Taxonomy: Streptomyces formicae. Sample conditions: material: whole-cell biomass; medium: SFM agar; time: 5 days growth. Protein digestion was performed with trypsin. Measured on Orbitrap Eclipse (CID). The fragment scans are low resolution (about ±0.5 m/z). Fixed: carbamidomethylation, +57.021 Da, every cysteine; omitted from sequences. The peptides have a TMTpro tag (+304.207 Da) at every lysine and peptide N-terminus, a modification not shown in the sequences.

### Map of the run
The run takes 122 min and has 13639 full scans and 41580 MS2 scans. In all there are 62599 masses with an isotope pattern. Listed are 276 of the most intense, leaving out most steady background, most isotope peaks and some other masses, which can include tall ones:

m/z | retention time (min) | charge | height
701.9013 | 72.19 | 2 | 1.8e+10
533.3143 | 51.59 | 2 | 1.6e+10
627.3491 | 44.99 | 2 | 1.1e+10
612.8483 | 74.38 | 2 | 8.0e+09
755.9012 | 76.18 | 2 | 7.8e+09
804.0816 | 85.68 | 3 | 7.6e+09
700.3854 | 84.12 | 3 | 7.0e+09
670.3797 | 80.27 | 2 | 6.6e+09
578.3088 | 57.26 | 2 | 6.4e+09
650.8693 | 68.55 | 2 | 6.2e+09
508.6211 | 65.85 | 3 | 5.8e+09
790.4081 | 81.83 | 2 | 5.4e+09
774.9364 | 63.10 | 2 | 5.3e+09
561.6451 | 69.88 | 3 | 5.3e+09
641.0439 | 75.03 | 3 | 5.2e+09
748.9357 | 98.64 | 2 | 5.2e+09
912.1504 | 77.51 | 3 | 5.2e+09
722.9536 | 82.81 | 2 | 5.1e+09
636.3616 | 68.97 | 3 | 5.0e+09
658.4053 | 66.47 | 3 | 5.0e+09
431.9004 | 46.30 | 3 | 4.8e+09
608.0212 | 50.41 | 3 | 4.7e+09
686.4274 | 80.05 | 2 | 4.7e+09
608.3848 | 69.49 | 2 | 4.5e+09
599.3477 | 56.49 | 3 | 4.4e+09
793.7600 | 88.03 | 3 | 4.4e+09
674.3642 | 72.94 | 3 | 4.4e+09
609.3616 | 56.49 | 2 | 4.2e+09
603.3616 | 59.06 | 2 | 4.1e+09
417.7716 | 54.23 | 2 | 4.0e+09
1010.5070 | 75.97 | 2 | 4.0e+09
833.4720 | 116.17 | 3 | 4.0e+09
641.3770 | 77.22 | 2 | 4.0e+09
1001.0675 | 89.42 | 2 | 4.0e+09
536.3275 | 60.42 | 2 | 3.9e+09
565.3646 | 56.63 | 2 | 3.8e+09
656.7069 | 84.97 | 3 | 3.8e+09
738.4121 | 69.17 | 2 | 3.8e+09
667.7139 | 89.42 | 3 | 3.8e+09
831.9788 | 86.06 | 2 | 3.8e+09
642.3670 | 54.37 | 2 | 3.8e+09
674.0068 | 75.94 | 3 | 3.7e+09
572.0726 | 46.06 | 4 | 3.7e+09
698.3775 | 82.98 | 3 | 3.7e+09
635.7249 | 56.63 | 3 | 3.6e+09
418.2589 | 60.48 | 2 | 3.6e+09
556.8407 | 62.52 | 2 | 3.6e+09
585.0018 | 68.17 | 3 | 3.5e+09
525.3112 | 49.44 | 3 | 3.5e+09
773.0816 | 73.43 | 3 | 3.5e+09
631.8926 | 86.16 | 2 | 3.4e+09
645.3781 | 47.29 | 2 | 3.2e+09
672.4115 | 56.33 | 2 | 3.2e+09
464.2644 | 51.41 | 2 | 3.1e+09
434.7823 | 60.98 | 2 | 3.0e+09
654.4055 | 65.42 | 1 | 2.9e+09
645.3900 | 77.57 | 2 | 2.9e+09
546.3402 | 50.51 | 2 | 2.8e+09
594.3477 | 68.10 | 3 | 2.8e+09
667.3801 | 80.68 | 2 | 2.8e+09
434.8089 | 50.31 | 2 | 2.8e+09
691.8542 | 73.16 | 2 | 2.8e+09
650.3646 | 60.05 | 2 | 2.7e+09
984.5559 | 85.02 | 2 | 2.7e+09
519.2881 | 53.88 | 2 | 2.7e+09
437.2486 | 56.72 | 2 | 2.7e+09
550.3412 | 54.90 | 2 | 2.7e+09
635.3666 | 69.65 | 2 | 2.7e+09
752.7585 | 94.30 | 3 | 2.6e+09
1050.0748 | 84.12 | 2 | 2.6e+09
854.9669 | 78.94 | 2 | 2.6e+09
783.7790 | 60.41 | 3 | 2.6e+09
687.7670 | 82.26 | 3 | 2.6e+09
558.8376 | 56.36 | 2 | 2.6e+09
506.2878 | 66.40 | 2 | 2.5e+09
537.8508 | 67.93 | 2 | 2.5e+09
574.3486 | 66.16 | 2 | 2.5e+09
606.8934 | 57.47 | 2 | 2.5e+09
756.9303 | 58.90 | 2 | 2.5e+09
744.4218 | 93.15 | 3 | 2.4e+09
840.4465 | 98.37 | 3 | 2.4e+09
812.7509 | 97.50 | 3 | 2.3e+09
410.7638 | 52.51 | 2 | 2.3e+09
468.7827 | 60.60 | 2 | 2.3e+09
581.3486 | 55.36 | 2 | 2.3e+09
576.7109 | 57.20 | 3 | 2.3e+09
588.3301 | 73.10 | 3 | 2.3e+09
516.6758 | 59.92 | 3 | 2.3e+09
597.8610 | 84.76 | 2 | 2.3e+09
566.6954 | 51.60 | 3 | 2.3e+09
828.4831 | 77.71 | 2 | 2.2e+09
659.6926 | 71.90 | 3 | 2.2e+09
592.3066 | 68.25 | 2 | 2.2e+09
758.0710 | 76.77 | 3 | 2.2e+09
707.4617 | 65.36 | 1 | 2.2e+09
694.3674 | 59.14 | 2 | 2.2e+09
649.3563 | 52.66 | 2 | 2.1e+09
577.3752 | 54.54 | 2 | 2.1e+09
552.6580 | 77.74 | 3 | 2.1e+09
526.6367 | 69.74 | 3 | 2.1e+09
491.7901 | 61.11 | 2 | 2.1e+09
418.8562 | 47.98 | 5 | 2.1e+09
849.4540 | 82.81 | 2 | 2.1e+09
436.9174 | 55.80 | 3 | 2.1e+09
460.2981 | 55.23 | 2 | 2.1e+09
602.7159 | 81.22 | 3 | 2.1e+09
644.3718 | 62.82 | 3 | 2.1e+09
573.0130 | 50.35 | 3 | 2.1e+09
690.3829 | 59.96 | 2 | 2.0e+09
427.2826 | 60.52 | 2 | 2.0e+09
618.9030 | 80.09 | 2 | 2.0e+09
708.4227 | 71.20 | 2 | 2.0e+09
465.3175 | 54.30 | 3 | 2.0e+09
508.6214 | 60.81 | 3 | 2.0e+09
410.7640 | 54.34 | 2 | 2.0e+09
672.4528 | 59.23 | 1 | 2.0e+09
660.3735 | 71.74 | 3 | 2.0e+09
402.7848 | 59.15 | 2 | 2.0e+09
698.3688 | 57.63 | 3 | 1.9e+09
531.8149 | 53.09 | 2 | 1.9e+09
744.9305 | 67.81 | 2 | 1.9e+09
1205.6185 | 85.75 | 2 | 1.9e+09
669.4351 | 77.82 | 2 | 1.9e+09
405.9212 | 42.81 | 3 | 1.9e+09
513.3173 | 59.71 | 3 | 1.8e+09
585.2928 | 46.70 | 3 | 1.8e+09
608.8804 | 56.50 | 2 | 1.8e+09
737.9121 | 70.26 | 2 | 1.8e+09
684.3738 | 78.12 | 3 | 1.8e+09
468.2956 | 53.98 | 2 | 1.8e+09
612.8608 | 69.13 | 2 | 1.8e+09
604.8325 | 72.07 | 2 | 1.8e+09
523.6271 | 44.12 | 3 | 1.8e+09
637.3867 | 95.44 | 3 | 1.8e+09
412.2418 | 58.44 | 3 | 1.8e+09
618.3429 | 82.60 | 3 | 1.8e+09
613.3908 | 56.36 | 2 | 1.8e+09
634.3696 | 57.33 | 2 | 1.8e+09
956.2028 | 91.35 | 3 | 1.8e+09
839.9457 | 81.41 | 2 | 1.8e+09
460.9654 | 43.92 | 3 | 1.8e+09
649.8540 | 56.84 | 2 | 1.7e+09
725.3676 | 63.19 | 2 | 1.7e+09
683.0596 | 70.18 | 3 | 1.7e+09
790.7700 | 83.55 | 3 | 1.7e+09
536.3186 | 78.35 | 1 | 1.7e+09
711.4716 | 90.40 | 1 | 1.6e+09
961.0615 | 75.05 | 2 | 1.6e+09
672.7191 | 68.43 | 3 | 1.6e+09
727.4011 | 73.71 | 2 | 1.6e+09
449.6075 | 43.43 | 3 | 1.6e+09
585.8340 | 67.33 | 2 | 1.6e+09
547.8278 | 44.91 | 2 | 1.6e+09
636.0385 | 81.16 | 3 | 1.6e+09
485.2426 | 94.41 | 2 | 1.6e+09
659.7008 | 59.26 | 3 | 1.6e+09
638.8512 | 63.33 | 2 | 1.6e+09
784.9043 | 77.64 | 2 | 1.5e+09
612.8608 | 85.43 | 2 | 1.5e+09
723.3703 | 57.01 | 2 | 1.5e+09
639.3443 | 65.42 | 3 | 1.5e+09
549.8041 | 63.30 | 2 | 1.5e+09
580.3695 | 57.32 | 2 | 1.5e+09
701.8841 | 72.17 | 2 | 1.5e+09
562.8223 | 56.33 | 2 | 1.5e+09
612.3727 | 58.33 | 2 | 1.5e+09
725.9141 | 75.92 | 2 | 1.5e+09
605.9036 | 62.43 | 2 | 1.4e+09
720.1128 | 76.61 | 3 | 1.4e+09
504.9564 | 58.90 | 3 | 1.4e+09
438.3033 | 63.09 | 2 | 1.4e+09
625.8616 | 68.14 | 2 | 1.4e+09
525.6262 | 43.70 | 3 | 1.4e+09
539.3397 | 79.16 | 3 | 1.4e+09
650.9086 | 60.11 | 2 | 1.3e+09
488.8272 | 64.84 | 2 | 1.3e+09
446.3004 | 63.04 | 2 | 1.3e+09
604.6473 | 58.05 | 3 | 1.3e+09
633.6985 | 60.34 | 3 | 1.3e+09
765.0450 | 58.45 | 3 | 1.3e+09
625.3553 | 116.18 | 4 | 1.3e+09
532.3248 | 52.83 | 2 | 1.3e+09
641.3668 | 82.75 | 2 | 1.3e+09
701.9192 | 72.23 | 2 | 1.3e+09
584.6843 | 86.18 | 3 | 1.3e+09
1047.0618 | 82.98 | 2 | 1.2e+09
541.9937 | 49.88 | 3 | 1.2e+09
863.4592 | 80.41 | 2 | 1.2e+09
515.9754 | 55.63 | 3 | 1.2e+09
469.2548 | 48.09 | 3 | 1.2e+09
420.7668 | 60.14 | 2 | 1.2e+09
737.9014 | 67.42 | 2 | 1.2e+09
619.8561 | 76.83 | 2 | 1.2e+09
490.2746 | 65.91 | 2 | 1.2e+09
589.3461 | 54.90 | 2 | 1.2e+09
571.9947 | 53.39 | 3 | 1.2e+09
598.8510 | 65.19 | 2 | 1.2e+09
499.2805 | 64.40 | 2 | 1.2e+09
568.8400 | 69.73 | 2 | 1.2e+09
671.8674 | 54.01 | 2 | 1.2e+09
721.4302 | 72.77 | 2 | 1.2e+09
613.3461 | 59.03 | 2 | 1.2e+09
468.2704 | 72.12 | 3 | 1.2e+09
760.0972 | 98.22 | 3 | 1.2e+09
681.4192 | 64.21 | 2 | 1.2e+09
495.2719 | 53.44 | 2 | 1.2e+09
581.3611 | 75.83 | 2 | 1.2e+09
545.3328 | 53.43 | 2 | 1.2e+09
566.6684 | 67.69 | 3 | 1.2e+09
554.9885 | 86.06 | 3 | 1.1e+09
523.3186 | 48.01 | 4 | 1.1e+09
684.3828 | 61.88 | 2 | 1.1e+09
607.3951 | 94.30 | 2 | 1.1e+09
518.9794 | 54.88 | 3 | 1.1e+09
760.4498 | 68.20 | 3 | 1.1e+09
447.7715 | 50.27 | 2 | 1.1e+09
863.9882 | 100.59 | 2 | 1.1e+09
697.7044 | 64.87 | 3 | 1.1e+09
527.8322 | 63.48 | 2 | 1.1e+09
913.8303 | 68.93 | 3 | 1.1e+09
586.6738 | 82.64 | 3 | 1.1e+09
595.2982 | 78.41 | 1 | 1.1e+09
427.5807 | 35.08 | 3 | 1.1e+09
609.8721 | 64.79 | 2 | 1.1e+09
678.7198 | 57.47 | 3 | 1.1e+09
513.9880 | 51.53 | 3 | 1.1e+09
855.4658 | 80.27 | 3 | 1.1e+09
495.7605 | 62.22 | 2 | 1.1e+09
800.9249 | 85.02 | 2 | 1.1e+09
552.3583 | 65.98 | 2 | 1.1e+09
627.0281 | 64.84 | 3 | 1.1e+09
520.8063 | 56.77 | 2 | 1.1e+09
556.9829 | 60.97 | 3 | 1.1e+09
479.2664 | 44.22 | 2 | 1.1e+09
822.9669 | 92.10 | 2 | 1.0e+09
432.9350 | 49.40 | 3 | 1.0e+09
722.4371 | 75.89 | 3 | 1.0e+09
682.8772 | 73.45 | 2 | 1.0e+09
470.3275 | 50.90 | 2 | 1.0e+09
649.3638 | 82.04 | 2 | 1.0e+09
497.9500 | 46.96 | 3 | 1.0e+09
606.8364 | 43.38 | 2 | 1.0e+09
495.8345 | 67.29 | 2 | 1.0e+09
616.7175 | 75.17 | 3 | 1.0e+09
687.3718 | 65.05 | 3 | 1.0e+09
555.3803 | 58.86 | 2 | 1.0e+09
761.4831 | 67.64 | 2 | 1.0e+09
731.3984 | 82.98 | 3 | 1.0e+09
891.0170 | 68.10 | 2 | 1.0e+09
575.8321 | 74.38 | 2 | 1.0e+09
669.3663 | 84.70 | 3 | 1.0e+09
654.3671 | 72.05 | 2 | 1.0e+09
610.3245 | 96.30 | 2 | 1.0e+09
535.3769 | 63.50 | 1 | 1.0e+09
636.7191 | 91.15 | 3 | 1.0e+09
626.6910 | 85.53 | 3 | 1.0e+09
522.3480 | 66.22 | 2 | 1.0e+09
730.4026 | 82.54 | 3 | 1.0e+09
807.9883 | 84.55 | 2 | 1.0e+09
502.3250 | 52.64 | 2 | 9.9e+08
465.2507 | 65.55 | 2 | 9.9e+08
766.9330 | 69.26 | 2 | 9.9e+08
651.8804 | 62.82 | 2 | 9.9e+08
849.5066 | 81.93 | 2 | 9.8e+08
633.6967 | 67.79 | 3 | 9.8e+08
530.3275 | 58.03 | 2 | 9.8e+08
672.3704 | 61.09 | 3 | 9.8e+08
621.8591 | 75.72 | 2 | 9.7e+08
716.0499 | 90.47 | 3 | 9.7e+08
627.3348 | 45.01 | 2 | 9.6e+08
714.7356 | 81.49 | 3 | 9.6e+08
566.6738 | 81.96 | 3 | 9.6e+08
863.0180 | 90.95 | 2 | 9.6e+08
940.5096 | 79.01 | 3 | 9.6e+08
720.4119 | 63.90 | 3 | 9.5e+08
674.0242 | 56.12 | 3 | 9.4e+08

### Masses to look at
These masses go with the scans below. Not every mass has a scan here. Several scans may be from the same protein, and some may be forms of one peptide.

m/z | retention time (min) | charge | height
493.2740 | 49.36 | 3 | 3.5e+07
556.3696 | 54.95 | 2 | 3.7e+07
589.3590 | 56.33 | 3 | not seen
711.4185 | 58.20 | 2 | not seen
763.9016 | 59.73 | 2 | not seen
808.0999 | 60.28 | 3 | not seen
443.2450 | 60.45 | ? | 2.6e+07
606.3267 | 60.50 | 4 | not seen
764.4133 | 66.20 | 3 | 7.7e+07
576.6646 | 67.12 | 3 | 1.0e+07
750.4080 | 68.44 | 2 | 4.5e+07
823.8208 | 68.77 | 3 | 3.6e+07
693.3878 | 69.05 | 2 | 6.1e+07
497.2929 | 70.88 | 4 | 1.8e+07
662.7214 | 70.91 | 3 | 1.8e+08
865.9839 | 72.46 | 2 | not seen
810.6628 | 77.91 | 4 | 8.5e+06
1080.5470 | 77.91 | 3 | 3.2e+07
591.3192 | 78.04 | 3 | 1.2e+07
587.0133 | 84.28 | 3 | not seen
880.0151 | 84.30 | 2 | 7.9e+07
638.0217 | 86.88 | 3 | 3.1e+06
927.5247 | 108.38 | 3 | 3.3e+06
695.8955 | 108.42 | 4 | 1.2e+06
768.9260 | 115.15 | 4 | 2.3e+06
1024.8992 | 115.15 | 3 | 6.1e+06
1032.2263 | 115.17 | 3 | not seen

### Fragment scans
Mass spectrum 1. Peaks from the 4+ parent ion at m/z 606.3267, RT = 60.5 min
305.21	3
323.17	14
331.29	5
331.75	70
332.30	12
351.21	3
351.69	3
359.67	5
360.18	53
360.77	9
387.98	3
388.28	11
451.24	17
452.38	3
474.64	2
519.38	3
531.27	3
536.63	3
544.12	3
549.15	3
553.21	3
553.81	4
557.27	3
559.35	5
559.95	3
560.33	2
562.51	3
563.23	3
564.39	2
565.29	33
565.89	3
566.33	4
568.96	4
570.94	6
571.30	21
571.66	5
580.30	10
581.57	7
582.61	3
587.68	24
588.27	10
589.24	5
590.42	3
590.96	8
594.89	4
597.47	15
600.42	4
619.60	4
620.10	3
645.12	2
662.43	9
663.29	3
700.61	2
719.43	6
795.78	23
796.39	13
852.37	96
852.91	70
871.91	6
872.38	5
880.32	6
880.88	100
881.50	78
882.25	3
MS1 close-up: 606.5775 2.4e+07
Ion assignments:
331.75	y3(2+)
360.18	y4(2+)
451.24	y1
452.38	y1 M+1
565.29	y2
571.30	y8-18(2+)
580.30	y8(2+)
662.43	y3
663.29	y3 M+1
719.43	y4
795.78	b12(2+)
852.37	b13(2+)
880.88	b14(2+)
Rank 1: YSNTVLHSGPDDIGPNK, probability 99%
Protein: Acetolactate synthase (KY5_5671, A0A291QG58)

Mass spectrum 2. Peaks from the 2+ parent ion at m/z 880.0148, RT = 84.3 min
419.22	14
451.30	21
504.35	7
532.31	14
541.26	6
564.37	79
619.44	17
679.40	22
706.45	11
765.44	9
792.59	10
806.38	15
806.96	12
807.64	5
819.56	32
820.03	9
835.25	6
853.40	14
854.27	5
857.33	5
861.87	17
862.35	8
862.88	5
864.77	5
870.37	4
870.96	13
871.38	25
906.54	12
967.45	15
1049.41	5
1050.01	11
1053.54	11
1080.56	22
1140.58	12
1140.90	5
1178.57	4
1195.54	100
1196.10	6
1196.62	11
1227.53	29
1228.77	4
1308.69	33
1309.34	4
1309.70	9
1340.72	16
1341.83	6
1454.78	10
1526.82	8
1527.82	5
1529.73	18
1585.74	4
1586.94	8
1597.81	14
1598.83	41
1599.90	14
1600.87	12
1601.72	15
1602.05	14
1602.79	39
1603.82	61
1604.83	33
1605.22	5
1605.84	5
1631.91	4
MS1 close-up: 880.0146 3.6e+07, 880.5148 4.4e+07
Ion assignments:
419.22	b1
451.30	y1
504.35	a2
532.31	b2
564.37	y2
619.44	b3
679.40	y3
706.45	b4
792.59	y4
853.40	b5
854.27	b5 M+1
870.96	parent-18(2+)
906.54	y5
967.45	b6
1053.54	y6
1080.56	b7
1140.58	y7
1178.57	b8-17
1195.54	b8
1227.53	y8
1308.69	b9
1340.72	y9
1341.83	y9 M+1
Rank 1: NLSSFNLDLK, probability 99%
Protein: Aminopeptidase N (KY5_3692c, A0A291QA87)

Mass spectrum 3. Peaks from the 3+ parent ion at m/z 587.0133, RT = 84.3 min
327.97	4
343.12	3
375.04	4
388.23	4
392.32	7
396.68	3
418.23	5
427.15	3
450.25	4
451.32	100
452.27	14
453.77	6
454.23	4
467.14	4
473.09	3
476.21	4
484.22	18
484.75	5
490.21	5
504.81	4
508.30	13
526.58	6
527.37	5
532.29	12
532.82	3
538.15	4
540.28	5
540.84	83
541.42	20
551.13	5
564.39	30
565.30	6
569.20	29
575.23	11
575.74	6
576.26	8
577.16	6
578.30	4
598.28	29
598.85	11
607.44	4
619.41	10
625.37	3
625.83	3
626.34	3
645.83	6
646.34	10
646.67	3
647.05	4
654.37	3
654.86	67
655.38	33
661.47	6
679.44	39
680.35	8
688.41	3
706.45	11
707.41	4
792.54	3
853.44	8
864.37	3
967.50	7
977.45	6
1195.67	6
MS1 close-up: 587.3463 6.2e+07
Same neutral mass as scan 2, in a different charge state and at about the same time. Recurring here: scan 2's b4, b5, b6, b8, y1, y2, y3 and y4.
Ion assignments:
451.32	y1
452.27	y1 M+1
453.77	y5(2+)
484.22	b6(2+)
532.29	b2
540.84	b7(2+)
564.39	y2
565.30	y2 M+1
598.28	b8(2+)
619.41	b3
646.34	b9-18(2+) or b9-17(2+)
654.86	b9(2+)
661.47	y3-18
679.44	y3
680.35	y3 M+1
688.41	b4-18
706.45	b4
707.41	b4 M+1
792.54	y4
853.44	b5
967.50	b6
1195.67	b8
Rank 1: NLSSFNLDLK, probability 99%
Protein: Aminopeptidase N (KY5_3692c, A0A291QA87)

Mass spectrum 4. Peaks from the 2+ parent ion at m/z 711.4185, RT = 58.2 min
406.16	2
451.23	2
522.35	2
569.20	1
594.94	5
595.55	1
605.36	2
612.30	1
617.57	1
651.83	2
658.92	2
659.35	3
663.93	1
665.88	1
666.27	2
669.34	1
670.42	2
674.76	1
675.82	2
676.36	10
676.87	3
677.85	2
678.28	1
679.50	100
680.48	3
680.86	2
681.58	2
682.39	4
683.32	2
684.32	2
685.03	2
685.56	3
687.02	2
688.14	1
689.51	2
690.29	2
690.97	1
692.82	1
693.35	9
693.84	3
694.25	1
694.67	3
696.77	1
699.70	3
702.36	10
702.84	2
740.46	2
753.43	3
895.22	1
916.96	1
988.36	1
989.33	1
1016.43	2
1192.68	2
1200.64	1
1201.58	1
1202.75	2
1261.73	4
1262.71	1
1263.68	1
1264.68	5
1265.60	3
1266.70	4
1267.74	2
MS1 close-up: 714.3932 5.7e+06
Ion assignments:
451.23	y1
682.39	b3
683.32	b3 M+1
702.36	parent-18(2+)
753.43	b4
1016.43	y6
Rank 1: TYLAM[+15.9949]AK, probability 90%
Protein: PhoH-like protein (J4032_29705, A0ABY3WUD9)

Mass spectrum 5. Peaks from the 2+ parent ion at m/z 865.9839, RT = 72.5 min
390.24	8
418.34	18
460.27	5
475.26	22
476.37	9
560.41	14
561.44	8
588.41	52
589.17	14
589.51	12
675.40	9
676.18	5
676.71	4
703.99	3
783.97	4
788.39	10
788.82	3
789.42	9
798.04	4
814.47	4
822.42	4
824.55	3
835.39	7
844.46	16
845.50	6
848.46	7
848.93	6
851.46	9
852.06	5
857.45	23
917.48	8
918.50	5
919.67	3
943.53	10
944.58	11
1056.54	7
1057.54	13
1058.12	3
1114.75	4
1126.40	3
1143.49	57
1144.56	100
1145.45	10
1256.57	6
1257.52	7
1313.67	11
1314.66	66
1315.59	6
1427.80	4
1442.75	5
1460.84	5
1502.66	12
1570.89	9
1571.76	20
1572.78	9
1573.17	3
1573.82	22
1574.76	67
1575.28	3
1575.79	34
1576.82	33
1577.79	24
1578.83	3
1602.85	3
Ion assignments:
390.24	a1
418.34	b1
460.27	y4
475.26	b2
476.37	b2 M+1
560.41	a3
588.41	b3
675.40	y7
788.39	y8
814.47	b5
917.48	y9
918.50	y9 M+1
943.53	b6
1056.54	b7
1143.49	y11
1256.57	y12
1313.67	y13
1442.75	b12-17
Rank 1: LGLPEEIGGTTSPR, probability 99%
Protein: Broad-specificity linear acyl-CoA dehydrogenase FadE5 (KY5_4145c, A0A291QCH4)

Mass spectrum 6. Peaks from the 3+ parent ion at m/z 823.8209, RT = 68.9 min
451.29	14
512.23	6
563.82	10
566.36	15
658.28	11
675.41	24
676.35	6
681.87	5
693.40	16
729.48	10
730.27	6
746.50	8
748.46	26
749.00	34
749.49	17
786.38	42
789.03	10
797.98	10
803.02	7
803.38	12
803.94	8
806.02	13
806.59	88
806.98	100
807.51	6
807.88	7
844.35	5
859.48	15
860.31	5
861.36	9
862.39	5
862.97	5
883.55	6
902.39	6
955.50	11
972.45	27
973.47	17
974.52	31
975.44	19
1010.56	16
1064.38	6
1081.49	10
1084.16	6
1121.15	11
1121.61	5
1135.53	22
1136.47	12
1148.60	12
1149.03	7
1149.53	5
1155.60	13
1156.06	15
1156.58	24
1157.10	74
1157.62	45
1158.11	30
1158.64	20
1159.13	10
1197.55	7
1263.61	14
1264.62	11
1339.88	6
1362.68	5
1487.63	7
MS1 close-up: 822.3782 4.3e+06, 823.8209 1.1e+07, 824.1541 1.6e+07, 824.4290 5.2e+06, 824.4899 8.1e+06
Ion assignments:
451.29	y1
563.82	b9-18(2+) or y4(2+)
658.28	b4-17
675.41	b4
676.35	b4 M+1
746.50	b5
748.46	y8(2+)
806.02	y9(2+)
859.48	b6
860.31	b6 M+1
862.97	y10(2+)
883.55	y2
974.52	b7
975.44	b7 M+1
1010.56	b14(2+)
1197.55	b10-18
Rank 1: NQGAALN[+0.9840]GLAEEIKK, probability 65%
Protein: Broad-specificity linear acyl-CoA dehydrogenase FadE5 (KY5_4145c, A0A291QCH4), if the peptide is right

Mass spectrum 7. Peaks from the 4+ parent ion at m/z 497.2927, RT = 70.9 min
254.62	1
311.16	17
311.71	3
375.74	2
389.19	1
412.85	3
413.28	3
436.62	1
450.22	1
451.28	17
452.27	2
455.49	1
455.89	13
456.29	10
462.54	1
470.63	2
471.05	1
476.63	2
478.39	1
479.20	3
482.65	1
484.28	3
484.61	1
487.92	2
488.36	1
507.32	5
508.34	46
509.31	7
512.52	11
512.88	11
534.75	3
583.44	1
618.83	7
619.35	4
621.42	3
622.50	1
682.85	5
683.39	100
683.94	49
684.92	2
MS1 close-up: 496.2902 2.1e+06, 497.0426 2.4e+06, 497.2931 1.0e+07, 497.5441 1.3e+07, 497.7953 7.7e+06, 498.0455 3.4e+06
Ion assignments:
311.16	y3(2+)
451.28	y1
452.27	y1 M+1
508.34	y2
509.31	y2 M+1
534.75	b7(2+)
618.83	b9(2+)
621.42	y3
622.50	y3 M+1
683.39	b10(2+)
Rank 1: IVHADIDPAEIGK, probability 98%
Protein: Acetolactate synthase (KY5_5671, A0A291QG58)

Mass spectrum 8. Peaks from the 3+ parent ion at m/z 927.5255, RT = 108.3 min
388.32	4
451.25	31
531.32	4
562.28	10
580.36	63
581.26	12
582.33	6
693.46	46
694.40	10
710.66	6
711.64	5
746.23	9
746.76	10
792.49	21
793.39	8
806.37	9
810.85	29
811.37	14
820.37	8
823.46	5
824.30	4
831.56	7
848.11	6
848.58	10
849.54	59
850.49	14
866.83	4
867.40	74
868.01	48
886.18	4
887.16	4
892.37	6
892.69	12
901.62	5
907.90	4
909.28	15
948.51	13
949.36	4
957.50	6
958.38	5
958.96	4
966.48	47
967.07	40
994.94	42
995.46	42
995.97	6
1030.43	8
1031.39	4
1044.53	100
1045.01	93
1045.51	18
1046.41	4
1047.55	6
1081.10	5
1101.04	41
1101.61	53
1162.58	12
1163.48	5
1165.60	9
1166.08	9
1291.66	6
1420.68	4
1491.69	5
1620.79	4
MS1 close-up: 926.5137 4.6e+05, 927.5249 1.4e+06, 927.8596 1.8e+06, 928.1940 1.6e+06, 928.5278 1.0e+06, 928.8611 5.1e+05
Ion assignments:
451.25	y1
531.32	b2
562.28	y2-18
580.36	y2
581.26	y2 M+1
693.46	y3
694.40	y3 M+1
746.76	b11(2+)
792.49	y4
793.39	y4 M+1
810.85	b12(2+)
820.37	b4
831.56	y5-18
849.54	y5
850.49	y5 M+1
867.40	b13(2+)
907.90	b14-18(2+)
948.51	y6 or a6
957.50	b15-18(2+)
966.48	b15(2+)
995.46	b16(2+)
1044.53	b17(2+)
1047.55	y7
1101.04	b18(2+)
1162.58	b8
1163.48	b8 M+1
1165.60	b19(2+)
1291.66	b9
1420.68	b10
1491.69	b11
1620.79	b12
Rank 1: LICEVGSVEEAEIVVGVLEK, probability 99%
Protein: 3,7-dideoxy-D-threo-hepto-2, 6-diulosonate synthase (KY5_6733, A0A291QJ63)

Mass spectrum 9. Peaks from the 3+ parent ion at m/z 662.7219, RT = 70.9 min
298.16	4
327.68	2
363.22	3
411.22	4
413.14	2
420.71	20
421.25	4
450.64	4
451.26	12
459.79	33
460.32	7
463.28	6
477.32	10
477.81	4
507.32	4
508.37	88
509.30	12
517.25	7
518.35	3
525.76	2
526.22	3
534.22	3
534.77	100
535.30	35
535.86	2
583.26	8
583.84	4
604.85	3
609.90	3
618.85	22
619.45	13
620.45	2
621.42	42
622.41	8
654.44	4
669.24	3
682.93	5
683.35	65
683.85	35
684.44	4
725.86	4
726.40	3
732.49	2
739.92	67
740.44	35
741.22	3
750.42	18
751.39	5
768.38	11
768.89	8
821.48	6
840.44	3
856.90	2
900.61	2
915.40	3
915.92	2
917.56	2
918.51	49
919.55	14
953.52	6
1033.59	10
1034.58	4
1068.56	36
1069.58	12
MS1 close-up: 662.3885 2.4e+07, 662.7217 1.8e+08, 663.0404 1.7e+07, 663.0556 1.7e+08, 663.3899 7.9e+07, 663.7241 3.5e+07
The same neutral mass as scan 7, at another charge and at about the same time. Recurring here: that scan's b7(2+), b9(2+), b10(2+), y1, y2 and y3.
Ion assignments:
363.22	b4(2+)
411.22	y5(2+)
420.71	b5(2+)
451.26	y1
459.79	y6(2+)
477.32	b6(2+)
508.37	y2
509.30	y2 M+1
534.77	b7(2+)
583.26	b8(2+)
618.85	b9(2+)
621.42	y3
622.41	y3 M+1
654.44	b3
683.35	b10(2+)
739.92	b11(2+)
750.42	y4
751.39	y4 M+1
768.38	b12(2+)
821.48	y5
840.44	b5
918.51	y6
919.55	y6 M+1
953.52	b6
1033.59	y7
1034.58	y7 M+1
1068.56	b7
1069.58	b7 M+1
Rank 1: IVHADIDPAEIGK, probability 99%
Protein: Acetolactate synthase (KY5_5671, A0A291QG58)

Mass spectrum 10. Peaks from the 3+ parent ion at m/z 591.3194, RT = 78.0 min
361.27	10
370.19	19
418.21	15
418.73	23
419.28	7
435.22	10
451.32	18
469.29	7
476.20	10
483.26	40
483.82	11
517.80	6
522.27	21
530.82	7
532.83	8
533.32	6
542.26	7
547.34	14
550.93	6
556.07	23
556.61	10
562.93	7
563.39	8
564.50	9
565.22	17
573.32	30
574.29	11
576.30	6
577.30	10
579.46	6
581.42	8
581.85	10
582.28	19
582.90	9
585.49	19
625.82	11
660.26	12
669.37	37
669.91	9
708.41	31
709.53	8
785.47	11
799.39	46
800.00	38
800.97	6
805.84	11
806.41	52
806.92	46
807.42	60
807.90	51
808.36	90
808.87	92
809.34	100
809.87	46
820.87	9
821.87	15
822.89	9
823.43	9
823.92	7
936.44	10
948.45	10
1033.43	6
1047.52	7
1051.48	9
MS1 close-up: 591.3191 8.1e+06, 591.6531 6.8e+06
Ion assignments:
361.27	b3(2+)
418.21	b1 or y3-17
418.73	b4(2+)
435.22	y3
483.26	b5(2+)
522.27	y4
532.83	b6(2+)
547.34	b2-18
565.22	b2
585.49	parent-18(3+)
625.82	b7(2+)
669.37	b8(2+)
708.41	y5
709.53	y5 M+1
799.39	b10(2+)
807.42	y6
936.44	y7
1033.43	y8-18
1047.52	b6-17
1051.48	y8
Rank 1: LFRDEVWSPYR, probability 99%
Protein: Putative MerR-family transcriptional regulator (KY5_7100c, A0A291QKM2)

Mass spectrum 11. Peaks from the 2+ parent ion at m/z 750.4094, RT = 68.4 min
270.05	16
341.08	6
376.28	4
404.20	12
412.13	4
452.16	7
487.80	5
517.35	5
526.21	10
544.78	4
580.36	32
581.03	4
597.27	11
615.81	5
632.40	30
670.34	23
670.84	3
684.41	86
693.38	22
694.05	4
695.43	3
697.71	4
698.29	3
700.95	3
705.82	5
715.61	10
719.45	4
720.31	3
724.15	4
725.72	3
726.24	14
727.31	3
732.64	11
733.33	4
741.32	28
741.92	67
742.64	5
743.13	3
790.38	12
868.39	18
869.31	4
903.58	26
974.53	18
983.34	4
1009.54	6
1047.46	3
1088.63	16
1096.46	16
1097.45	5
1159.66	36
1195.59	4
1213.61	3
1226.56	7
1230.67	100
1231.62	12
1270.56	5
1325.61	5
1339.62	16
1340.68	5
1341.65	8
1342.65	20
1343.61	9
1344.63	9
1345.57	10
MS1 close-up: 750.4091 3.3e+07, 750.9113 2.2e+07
Ion assignments:
270.05	y2
341.08	y3
376.28	a1
404.20	b1
412.13	y4
517.35	b2
526.21	y5
597.27	y6
632.40	b3
684.41	b11(2+)
693.38	y7-17
719.45	b4
741.32	parent-18(2+)
790.38	b5
868.39	y9
869.31	y9 M+1
903.58	b6
974.53	b7
983.34	y10
1088.63	b8
1096.46	y11
1097.45	y11 M+1
1159.66	b9
1213.61	b10-17
1230.67	b10
1231.62	b10 M+1
Rank 1: VLDSAIANAAHN, probability 99%
Protein: Large ribosomal subunit protein uL22 (rplV, A0A291QE21)

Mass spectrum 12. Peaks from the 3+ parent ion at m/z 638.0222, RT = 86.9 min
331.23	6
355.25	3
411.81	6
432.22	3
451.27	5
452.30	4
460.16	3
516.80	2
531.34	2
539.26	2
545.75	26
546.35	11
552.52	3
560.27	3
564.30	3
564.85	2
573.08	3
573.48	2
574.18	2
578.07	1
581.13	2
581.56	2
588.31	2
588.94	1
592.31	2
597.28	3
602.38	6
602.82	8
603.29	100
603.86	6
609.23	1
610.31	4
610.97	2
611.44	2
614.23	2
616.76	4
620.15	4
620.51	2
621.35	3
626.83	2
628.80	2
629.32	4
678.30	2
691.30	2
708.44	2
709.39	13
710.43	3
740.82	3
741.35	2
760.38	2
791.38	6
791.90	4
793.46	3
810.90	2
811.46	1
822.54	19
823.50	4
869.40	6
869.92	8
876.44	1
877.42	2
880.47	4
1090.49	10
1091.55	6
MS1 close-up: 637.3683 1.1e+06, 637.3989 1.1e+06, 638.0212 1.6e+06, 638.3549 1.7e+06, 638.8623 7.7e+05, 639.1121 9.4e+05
Ion assignments:
331.23	y3
545.75	y10(2+)
602.38	y11(2+)
610.31	b3
709.39	b4
710.43	b4 M+1
793.46	y7
822.54	b5
823.50	b5 M+1
880.47	y8
1090.49	y10
1091.55	y10 M+1
Rank 1: SFAVLPLSDM[+15.9949]VTGVR, probability 99%
Protein: ABC transporter (Iron.B12.siderophore.hemin), periplasmic substrate-binding component (KY5_3052c, A0A291Q8E2)

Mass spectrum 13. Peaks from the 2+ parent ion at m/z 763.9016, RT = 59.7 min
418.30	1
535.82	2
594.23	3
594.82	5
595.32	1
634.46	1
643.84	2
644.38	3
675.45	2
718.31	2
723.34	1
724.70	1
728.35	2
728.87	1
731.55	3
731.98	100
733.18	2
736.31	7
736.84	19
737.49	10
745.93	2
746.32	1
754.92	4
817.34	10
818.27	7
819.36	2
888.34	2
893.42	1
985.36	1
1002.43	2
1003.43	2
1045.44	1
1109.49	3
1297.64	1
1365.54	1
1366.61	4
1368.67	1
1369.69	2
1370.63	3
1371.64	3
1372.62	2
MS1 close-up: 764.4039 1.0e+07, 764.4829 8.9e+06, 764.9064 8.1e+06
Ion assignments:
675.45	y6
754.92	parent-18(2+)
1109.49	y10
Rank 1: LSEAM[+15.9949]GCVALR, probability 90%
Protein: Acetolactate synthase (KY5_5671, A0A291QG58)

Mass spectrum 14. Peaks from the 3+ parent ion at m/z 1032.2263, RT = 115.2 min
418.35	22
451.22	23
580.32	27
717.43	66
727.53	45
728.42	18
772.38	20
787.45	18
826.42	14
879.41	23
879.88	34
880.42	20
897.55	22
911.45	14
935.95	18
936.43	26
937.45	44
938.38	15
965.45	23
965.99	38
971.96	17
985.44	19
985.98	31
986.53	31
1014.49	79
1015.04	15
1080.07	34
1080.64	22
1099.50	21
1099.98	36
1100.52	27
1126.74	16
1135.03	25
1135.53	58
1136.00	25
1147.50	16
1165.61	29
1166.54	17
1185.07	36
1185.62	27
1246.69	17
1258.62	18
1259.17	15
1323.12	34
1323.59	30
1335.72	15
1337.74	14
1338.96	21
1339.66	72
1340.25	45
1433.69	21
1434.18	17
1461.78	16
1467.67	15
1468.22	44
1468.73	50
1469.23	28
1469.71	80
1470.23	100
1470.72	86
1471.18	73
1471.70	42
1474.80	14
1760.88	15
Ion assignments:
418.35	b1
451.22	y1
580.32	y2
727.53	y3
728.42	y3 M+1
787.45	y11(2+)
826.42	y4
879.88	b14(2+)
897.55	y5
936.43	b15(2+)
937.45	b6
938.38	b6 M+1
965.99	y15(2+)
985.98	b16(2+)
1080.07	y17(2+)
1099.98	b18(2+)
1135.53	b19(2+)
1147.50	b8-18
1165.61	b8
1166.54	b8 M+1
1185.07	b20(2+)
1258.62	b21(2+)
1323.12	b22(2+)
1335.72	b10
1337.74	y9
1339.66	y22(2+)
1474.80	y10
Rank 1: ITTTTDLDAVADVDIVVEAVFEK + a sodium ion in place of a proton (+21.982 Da) (site open), probability 90%
Protein: 3-hydroxybutyryl-CoA dehydrogenase, 3-hydroxyacyl-CoA dehydrogenase (KY5_5502, A0A291QFE2)

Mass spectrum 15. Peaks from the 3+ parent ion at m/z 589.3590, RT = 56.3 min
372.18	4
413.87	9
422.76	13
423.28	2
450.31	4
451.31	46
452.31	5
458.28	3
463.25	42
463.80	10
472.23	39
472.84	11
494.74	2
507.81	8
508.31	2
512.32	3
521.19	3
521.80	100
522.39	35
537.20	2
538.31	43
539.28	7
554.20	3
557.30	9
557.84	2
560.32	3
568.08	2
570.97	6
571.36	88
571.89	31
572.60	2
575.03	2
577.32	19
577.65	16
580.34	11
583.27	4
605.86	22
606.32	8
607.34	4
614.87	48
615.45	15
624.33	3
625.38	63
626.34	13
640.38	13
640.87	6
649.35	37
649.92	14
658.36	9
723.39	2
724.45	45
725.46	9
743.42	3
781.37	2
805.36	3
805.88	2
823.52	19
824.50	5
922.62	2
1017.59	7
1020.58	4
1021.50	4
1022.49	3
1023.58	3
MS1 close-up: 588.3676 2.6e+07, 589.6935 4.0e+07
Ion assignments:
372.18	b4(2+)
413.87	b5-18(2+)
422.76	b5(2+)
451.31	y1
452.31	y1 M+1
463.25	b6-18(2+)
472.23	b6(2+)
512.32	y7(2+)
521.80	b7(2+)
538.31	y2
539.28	y2 M+1
571.36	b8(2+)
605.86	b9-18(2+)
614.87	b9(2+)
625.38	y3
626.34	y3 M+1
649.35	b10-18(2+)
658.36	b10(2+)
724.45	y4
743.42	b4
823.52	y5
824.50	y5 M+1
922.62	y6
1023.58	y7
Rank 1: TSHITVVVSSK, probability 99%
Protein: Large ribosomal subunit protein uL22 (rplV, A0A291QE21)

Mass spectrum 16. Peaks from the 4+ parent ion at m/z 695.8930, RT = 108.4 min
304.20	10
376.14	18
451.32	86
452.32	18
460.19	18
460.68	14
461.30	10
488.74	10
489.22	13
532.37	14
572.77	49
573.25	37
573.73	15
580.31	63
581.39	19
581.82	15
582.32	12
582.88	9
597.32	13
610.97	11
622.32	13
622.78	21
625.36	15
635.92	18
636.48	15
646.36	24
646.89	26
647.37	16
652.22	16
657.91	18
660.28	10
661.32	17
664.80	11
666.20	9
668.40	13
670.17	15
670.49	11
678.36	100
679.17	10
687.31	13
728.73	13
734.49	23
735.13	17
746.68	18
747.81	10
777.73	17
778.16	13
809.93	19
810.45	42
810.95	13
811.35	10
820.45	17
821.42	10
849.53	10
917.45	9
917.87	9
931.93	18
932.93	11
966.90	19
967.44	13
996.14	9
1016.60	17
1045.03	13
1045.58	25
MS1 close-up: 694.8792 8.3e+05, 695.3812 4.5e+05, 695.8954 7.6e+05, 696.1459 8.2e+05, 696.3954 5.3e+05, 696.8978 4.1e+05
Same neutral mass as scan 8, at another charge and at about the same time. Shared peaks include that scan's b4, b11(2+), y1, y2 and y5.
Ion assignments:
451.32	y1
452.32	y1 M+1
580.31	y2
581.39	y2 M+1
746.68	b11(2+)
810.45	y12(2+)
820.45	b4
821.42	b4 M+1
849.53	y5
1045.58	y17(2+) or b7-18
Rank 1: LICEVGSVEEAEIVVGVLEK, probability 90%
Protein: 3,7-dideoxy-D-threo-hepto-2, 6-diulosonate synthase (KY5_6733, A0A291QJ63)

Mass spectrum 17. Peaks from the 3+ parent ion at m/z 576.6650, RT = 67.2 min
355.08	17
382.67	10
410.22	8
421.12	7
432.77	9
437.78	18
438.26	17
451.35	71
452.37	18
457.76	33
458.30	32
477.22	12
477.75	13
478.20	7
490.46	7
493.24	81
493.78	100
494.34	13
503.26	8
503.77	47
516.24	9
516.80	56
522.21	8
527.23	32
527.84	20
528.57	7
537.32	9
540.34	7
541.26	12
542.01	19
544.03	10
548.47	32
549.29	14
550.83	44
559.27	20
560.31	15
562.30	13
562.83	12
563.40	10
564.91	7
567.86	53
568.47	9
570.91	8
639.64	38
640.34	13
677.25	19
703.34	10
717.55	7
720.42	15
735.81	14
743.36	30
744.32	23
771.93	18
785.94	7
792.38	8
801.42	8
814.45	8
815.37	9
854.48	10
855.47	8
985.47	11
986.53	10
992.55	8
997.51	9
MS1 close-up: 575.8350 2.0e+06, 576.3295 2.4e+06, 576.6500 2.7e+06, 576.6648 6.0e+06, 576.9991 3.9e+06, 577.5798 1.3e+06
Ion assignments:
451.35	y1
452.37	y1 M+1
457.76	b7(2+)
477.22	b2
493.78	b8(2+)
528.57	y7(2+)
548.47	a3
570.91	parent-18(3+)
639.64	b10(2+)
743.36	y3
801.42	b6
814.45	y4
985.47	b8
Rank 1: DGVPGALAYEK, probability 80%
Protein: Beta-lactamase-related domain-containing protein (KY5_0637, A0A291Q2D5), if the peptide is right

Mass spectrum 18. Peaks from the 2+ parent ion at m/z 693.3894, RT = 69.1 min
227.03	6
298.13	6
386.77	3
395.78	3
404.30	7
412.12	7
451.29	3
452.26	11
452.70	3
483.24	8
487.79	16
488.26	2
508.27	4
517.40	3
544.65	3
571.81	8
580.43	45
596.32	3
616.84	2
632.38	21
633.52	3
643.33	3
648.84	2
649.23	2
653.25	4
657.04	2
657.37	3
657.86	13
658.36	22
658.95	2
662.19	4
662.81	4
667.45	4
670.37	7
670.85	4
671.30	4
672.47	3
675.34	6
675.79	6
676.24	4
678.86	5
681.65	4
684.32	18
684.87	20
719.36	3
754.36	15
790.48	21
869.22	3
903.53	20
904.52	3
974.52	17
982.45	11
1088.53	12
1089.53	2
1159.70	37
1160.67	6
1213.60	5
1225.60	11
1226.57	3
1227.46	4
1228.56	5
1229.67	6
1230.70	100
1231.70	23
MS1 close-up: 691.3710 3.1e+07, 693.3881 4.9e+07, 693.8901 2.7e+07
Against scan 11, the neutral mass is about 114.04 Da lighter. The peaks in common include scan 11's b3, b4, b5, b6, b7, b8, b9 and b10. Moved by the same mass: scan 11's y3 to 227.03 (y2 here), y4 to 298.13 (y3 here), y5 to 412.12 (y4 here), y6 to 483.24 (y5 here), y9 to 754.36 (y8 here).
Ion assignments:
227.03	y2
298.13	y3
404.30	b1
412.12	y4
483.24	y5
517.40	b2
596.32	y6
632.38	b3
633.52	b3 M+1
667.45	y7
684.32	parent-18(2+)
719.36	b4
754.36	y8
790.48	b5
903.53	b6
904.52	b6 M+1
974.52	b7
982.45	y10
1088.53	b8
1089.53	b8 M+1
1159.70	b9
1160.67	b9 M+1
1213.60	b10-17
1230.70	b10
1231.70	b10 M+1
Rank 1: VLDSAIANAAH, probability 99%
Protein: Large ribosomal subunit protein uL22 (rplV, A0A291QE21)

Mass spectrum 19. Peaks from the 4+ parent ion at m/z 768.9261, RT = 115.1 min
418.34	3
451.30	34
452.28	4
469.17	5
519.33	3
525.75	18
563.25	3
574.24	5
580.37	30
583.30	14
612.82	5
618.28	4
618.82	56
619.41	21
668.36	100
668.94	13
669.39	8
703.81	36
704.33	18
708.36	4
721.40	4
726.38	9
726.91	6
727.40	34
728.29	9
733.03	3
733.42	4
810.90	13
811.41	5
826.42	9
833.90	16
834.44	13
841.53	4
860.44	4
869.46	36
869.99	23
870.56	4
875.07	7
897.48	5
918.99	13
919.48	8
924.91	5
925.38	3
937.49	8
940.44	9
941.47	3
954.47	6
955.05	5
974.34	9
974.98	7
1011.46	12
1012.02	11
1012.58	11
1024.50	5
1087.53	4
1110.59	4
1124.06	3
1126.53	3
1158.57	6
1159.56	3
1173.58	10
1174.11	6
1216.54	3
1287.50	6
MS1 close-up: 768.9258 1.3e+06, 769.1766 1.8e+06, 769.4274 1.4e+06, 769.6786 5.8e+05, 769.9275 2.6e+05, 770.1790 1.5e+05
Relative to scan 14, this peptide measures about 21.98 Da lighter. Shared peaks include that scan's b1, b6, y1, y2, y3, y4 and y5. Moved by the same mass, divided by the ion's charge: that scan's b19(2+) to 1124.06.
Ion assignments:
418.34	b1
451.30	y1
452.28	y1 M+1
519.33	b2
525.75	b7(2+)
580.37	y2
583.30	b8(2+)
618.82	b9(2+)
668.36	b10(2+)
703.81	b11(2+)
721.40	b4
726.91	y10(2+)
727.40	y3
728.29	y3 M+1
810.90	b13(2+)
826.42	y4
833.90	y12(2+)
869.46	y13(2+)
897.48	y5
918.99	y14(2+)
937.49	b6
954.47	y15(2+)
974.34	b16(2+)
1012.02	y16(2+)
1124.06	b19(2+)
1173.58	b20(2+)
Rank 1: ITTTTDLDAVADVDIVVEAVFEK, probability 99%
Protein: 3-hydroxybutyryl-CoA dehydrogenase, 3-hydroxyacyl-CoA dehydrogenase (KY5_5502, A0A291QFE2)

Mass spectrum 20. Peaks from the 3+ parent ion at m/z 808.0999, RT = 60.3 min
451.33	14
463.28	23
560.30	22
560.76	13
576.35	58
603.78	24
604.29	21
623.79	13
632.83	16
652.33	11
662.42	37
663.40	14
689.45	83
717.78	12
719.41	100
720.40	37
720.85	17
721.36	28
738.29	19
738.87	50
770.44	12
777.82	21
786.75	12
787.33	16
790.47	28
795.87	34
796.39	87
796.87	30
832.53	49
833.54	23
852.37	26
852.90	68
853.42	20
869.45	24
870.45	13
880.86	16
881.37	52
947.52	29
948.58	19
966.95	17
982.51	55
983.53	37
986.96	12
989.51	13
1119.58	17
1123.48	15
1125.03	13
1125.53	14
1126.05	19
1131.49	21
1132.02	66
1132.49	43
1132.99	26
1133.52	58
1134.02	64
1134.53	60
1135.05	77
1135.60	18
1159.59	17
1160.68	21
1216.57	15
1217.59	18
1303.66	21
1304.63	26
The same neutral mass as scan 1, at another charge and at about the same time. Recurring here: that scan's b12(2+), b14(2+), y1, y3 and y4.
Ion assignments:
451.33	y1
560.30	b7(2+)
603.78	b8(2+)
632.83	b9(2+)
652.33	y10(2+) or b3-17
662.42	y3
663.40	y3 M+1
719.41	y4
720.40	y4 M+1
720.85	y11(2+)
738.87	b11(2+)
770.44	b4
795.87	b12(2+)
832.53	y5
833.54	y5 M+1
852.90	b13(2+)
869.45	b5
870.45	b5 M+1
881.37	b14(2+)
947.52	y6
948.58	y6 M+1
982.51	b6
983.53	b6 M+1
986.96	b16(2+)
1119.58	b7
1159.59	y8
1216.57	y9
1303.66	y10
Rank 1: YSNTVLHSGPDDIGPNK, probability 99%
Protein: Acetolactate synthase (KY5_5671, A0A291QG58)

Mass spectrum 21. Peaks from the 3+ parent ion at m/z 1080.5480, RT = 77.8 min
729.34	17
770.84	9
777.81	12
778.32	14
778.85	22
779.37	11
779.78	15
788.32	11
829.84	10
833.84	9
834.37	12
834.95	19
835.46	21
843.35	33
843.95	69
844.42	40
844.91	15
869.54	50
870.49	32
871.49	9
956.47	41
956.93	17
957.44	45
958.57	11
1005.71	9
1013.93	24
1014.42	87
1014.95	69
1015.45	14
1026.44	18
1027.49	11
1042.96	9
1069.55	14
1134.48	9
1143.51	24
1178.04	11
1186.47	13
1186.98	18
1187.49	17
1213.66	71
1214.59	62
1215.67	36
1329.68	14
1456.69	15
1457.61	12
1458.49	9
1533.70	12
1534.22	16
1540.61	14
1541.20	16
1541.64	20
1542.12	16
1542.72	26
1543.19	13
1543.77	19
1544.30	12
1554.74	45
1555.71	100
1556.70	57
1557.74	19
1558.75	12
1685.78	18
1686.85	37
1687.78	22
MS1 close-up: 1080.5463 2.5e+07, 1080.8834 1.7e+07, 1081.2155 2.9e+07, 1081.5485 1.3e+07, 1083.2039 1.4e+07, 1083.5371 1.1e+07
Ion assignments:
729.34	y13(2+) or b9(2+)
778.32	y14(2+)
835.46	a4
843.35	b11(2+)
869.54	y7
870.49	y7 M+1
956.47	y8
956.93	b13(2+)
1014.42	b14(2+)
1026.44	b5
1027.49	b5 M+1
1042.96	b15(2+)
1069.55	y9
1213.66	y11
1214.59	y11 M+1
1456.69	b9
1533.70	b24(2+)
1554.74	y14
1685.78	b11
Rank 1: WRDTYPLGYTQPEDGSLSPQQVIER, probability 90%
Protein: Acetolactate synthase (KY5_5671, A0A291QG58)

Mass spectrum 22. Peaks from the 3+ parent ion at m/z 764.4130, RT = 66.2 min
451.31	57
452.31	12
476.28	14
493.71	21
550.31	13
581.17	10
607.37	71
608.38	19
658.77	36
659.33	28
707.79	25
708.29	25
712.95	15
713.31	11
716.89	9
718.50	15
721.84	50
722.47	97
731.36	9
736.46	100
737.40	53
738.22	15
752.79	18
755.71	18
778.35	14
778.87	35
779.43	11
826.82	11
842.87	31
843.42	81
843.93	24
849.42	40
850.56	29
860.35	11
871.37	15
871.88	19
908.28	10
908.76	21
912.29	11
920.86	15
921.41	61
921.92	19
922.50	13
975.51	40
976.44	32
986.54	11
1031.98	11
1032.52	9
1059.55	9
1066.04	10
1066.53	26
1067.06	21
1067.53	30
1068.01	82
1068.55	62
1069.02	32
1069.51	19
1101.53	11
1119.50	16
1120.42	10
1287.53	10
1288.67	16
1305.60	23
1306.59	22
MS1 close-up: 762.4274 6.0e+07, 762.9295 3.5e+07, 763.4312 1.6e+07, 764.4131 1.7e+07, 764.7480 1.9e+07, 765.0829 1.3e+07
Ion assignments:
451.31	y1
452.31	y1 M+1
550.31	y2
607.37	y3
608.38	y3 M+1
658.77	y9(2+)
712.95	b10-18(2+)
721.84	b10(2+)
731.36	b4
736.46	y4
737.40	y4 M+1
778.87	b11(2+)
842.87	b12(2+)
849.42	y5
871.88	b13(2+)
921.41	b14(2+)
975.51	b6
986.54	y6
1032.52	b7
1101.53	b8-18
1119.50	b8
1120.42	b8 M+1
1305.60	b9
1306.59	b9 M+1
Rank 1: AVQQEDGSWHIEGVK, probability 99%
Protein: Broad-specificity linear acyl-CoA dehydrogenase FadE5 (KY5_4145c, A0A291QCH4)

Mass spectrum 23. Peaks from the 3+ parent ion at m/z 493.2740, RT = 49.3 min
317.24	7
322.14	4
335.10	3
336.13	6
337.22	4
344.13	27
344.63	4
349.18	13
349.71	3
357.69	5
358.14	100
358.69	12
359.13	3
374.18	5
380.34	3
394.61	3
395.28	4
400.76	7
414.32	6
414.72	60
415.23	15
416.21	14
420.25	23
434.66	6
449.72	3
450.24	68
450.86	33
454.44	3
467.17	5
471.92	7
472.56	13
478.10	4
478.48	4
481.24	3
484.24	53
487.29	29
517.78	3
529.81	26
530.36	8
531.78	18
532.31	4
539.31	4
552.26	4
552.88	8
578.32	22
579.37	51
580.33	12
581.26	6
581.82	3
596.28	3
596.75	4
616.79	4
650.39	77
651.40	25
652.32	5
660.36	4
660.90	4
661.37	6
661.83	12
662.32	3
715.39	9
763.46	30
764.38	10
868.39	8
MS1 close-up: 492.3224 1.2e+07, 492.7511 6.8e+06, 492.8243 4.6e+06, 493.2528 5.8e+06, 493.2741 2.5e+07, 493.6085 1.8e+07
Ion assignments:
317.24	y3
358.14	b4(2+)
414.72	b5(2+)
420.25	b1
450.24	b6(2+)
450.86	y8(2+)
487.29	parent-18(3+)
529.81	y10(2+)
531.78	b7(2+)
578.32	b3
579.37	y5
580.33	y5 M+1
650.39	y6
651.40	y6 M+1
715.39	b4
763.46	y7
764.38	y7 M+1
Rank 1: DGTHLAYVAAR, probability 99%
Protein: Uncharacterized protein (KY5_5700, A0A291QGN4)

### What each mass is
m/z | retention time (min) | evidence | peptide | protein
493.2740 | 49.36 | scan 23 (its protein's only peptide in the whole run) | DGTHLAYVAAR | Uncharacterized protein (A0A291QGN4) (rests on one peptide)
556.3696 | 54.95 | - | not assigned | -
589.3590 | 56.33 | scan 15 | TSHITVVVSSK | rplV
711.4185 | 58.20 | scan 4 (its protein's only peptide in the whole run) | TYLAM[+15.9949]AK | PhoH-like protein (A0ABY3WUD9) (rests on one peptide)
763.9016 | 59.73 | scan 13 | LSEAM[+15.9949]GCVALR | Acetolactate synthase (A0A291QG58)
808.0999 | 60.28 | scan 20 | YSNTVLHSGPDDIGPNK | Acetolactate synthase (A0A291QG58)
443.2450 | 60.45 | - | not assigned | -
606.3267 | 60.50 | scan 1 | YSNTVLHSGPDDIGPNK | Acetolactate synthase (A0A291QG58)
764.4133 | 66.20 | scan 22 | AVQQEDGSWHIEGVK | Broad-specificity linear acyl-CoA dehydrogenase FadE5 (A0A291QCH4)
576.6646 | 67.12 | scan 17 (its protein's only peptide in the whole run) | DGVPGALAYEK (uncertain) | Beta-lactamase-related domain-containing protein (A0A291Q2D5), if the peptide is right (rests on one peptide)
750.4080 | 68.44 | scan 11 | VLDSAIANAAHN | rplV
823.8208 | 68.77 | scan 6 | NQGAALN[+0.9840]GLAEEIKK (uncertain) | Broad-specificity linear acyl-CoA dehydrogenase FadE5 (A0A291QCH4), if the peptide is right
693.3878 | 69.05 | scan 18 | VLDSAIANAAH | rplV
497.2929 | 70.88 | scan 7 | IVHADIDPAEIGK | Acetolactate synthase (A0A291QG58)
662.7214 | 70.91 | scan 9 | IVHADIDPAEIGK | Acetolactate synthase (A0A291QG58)
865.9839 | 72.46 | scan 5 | LGLPEEIGGTTSPR | Broad-specificity linear acyl-CoA dehydrogenase FadE5 (A0A291QCH4)
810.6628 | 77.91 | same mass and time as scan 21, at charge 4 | WRDTYPLGYTQPEDGSLSPQQVIER | Acetolactate synthase (A0A291QG58)
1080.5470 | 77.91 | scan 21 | WRDTYPLGYTQPEDGSLSPQQVIER | Acetolactate synthase (A0A291QG58)
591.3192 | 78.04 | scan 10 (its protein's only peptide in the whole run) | LFRDEVWSPYR | Putative MerR-family transcriptional regulator (A0A291QKM2) (rests on one peptide)
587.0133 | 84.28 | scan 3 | NLSSFNLDLK | Aminopeptidase N (A0A291QA87)
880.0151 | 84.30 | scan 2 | NLSSFNLDLK | Aminopeptidase N (A0A291QA87)
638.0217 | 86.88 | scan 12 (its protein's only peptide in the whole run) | SFAVLPLSDM[+15.9949]VTGVR | ABC transporter (Iron.B12.siderophore.hemin), periplasmic substrate-binding component (A0A291Q8E2) (rests on one peptide)
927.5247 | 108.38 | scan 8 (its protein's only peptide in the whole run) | LICEVGSVEEAEIVVGVLEK | 3,7-dideoxy-D-threo-hepto-2, 6-diulosonate synthase (A0A291QJ63) (rests on one peptide)
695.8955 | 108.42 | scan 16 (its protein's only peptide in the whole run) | LICEVGSVEEAEIVVGVLEK | 3,7-dideoxy-D-threo-hepto-2, 6-diulosonate synthase (A0A291QJ63) (rests on one peptide)
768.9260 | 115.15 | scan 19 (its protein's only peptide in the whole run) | ITTTTDLDAVADVDIVVEAVFEK | 3-hydroxybutyryl-CoA dehydrogenase, 3-hydroxyacyl-CoA dehydrogenase (A0A291QFE2) (rests on one peptide)
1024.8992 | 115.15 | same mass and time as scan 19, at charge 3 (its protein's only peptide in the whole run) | ITTTTDLDAVADVDIVVEAVFEK | 3-hydroxybutyryl-CoA dehydrogenase, 3-hydroxyacyl-CoA dehydrogenase (A0A291QFE2) (rests on one peptide)
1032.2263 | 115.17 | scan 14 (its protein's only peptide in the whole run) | ITTTTDLDAVADVDIVVEAVFEK + a sodium ion in place of a proton (+21.982 Da) (site open) | 3-hydroxybutyryl-CoA dehydrogenase, 3-hydroxyacyl-CoA dehydrogenase (A0A291QFE2) (rests on one peptide)

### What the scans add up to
- Scans 1, 7, 9, 13, 20 and 21: 4 peptides of Acetolactate synthase (KY5_5671, A0A291QG58). These scans cover residues 345-357, 402-426, 539-555 and 565-575 of its 638 residues.
- Scans 5 and 22: 2 peptides of Broad-specificity linear acyl-CoA dehydrogenase FadE5 (KY5_4145c, A0A291QCH4). These scans cover residues 95-108 and 180-194 of its 608 residues. Scan 6 may belong here too.
- Scans 11, 15 and 18: 3 peptides of Large ribosomal subunit protein uL22 (rplV, A0A291QE21). These scans cover residues 50-61 and 101-111 of its 115 residues.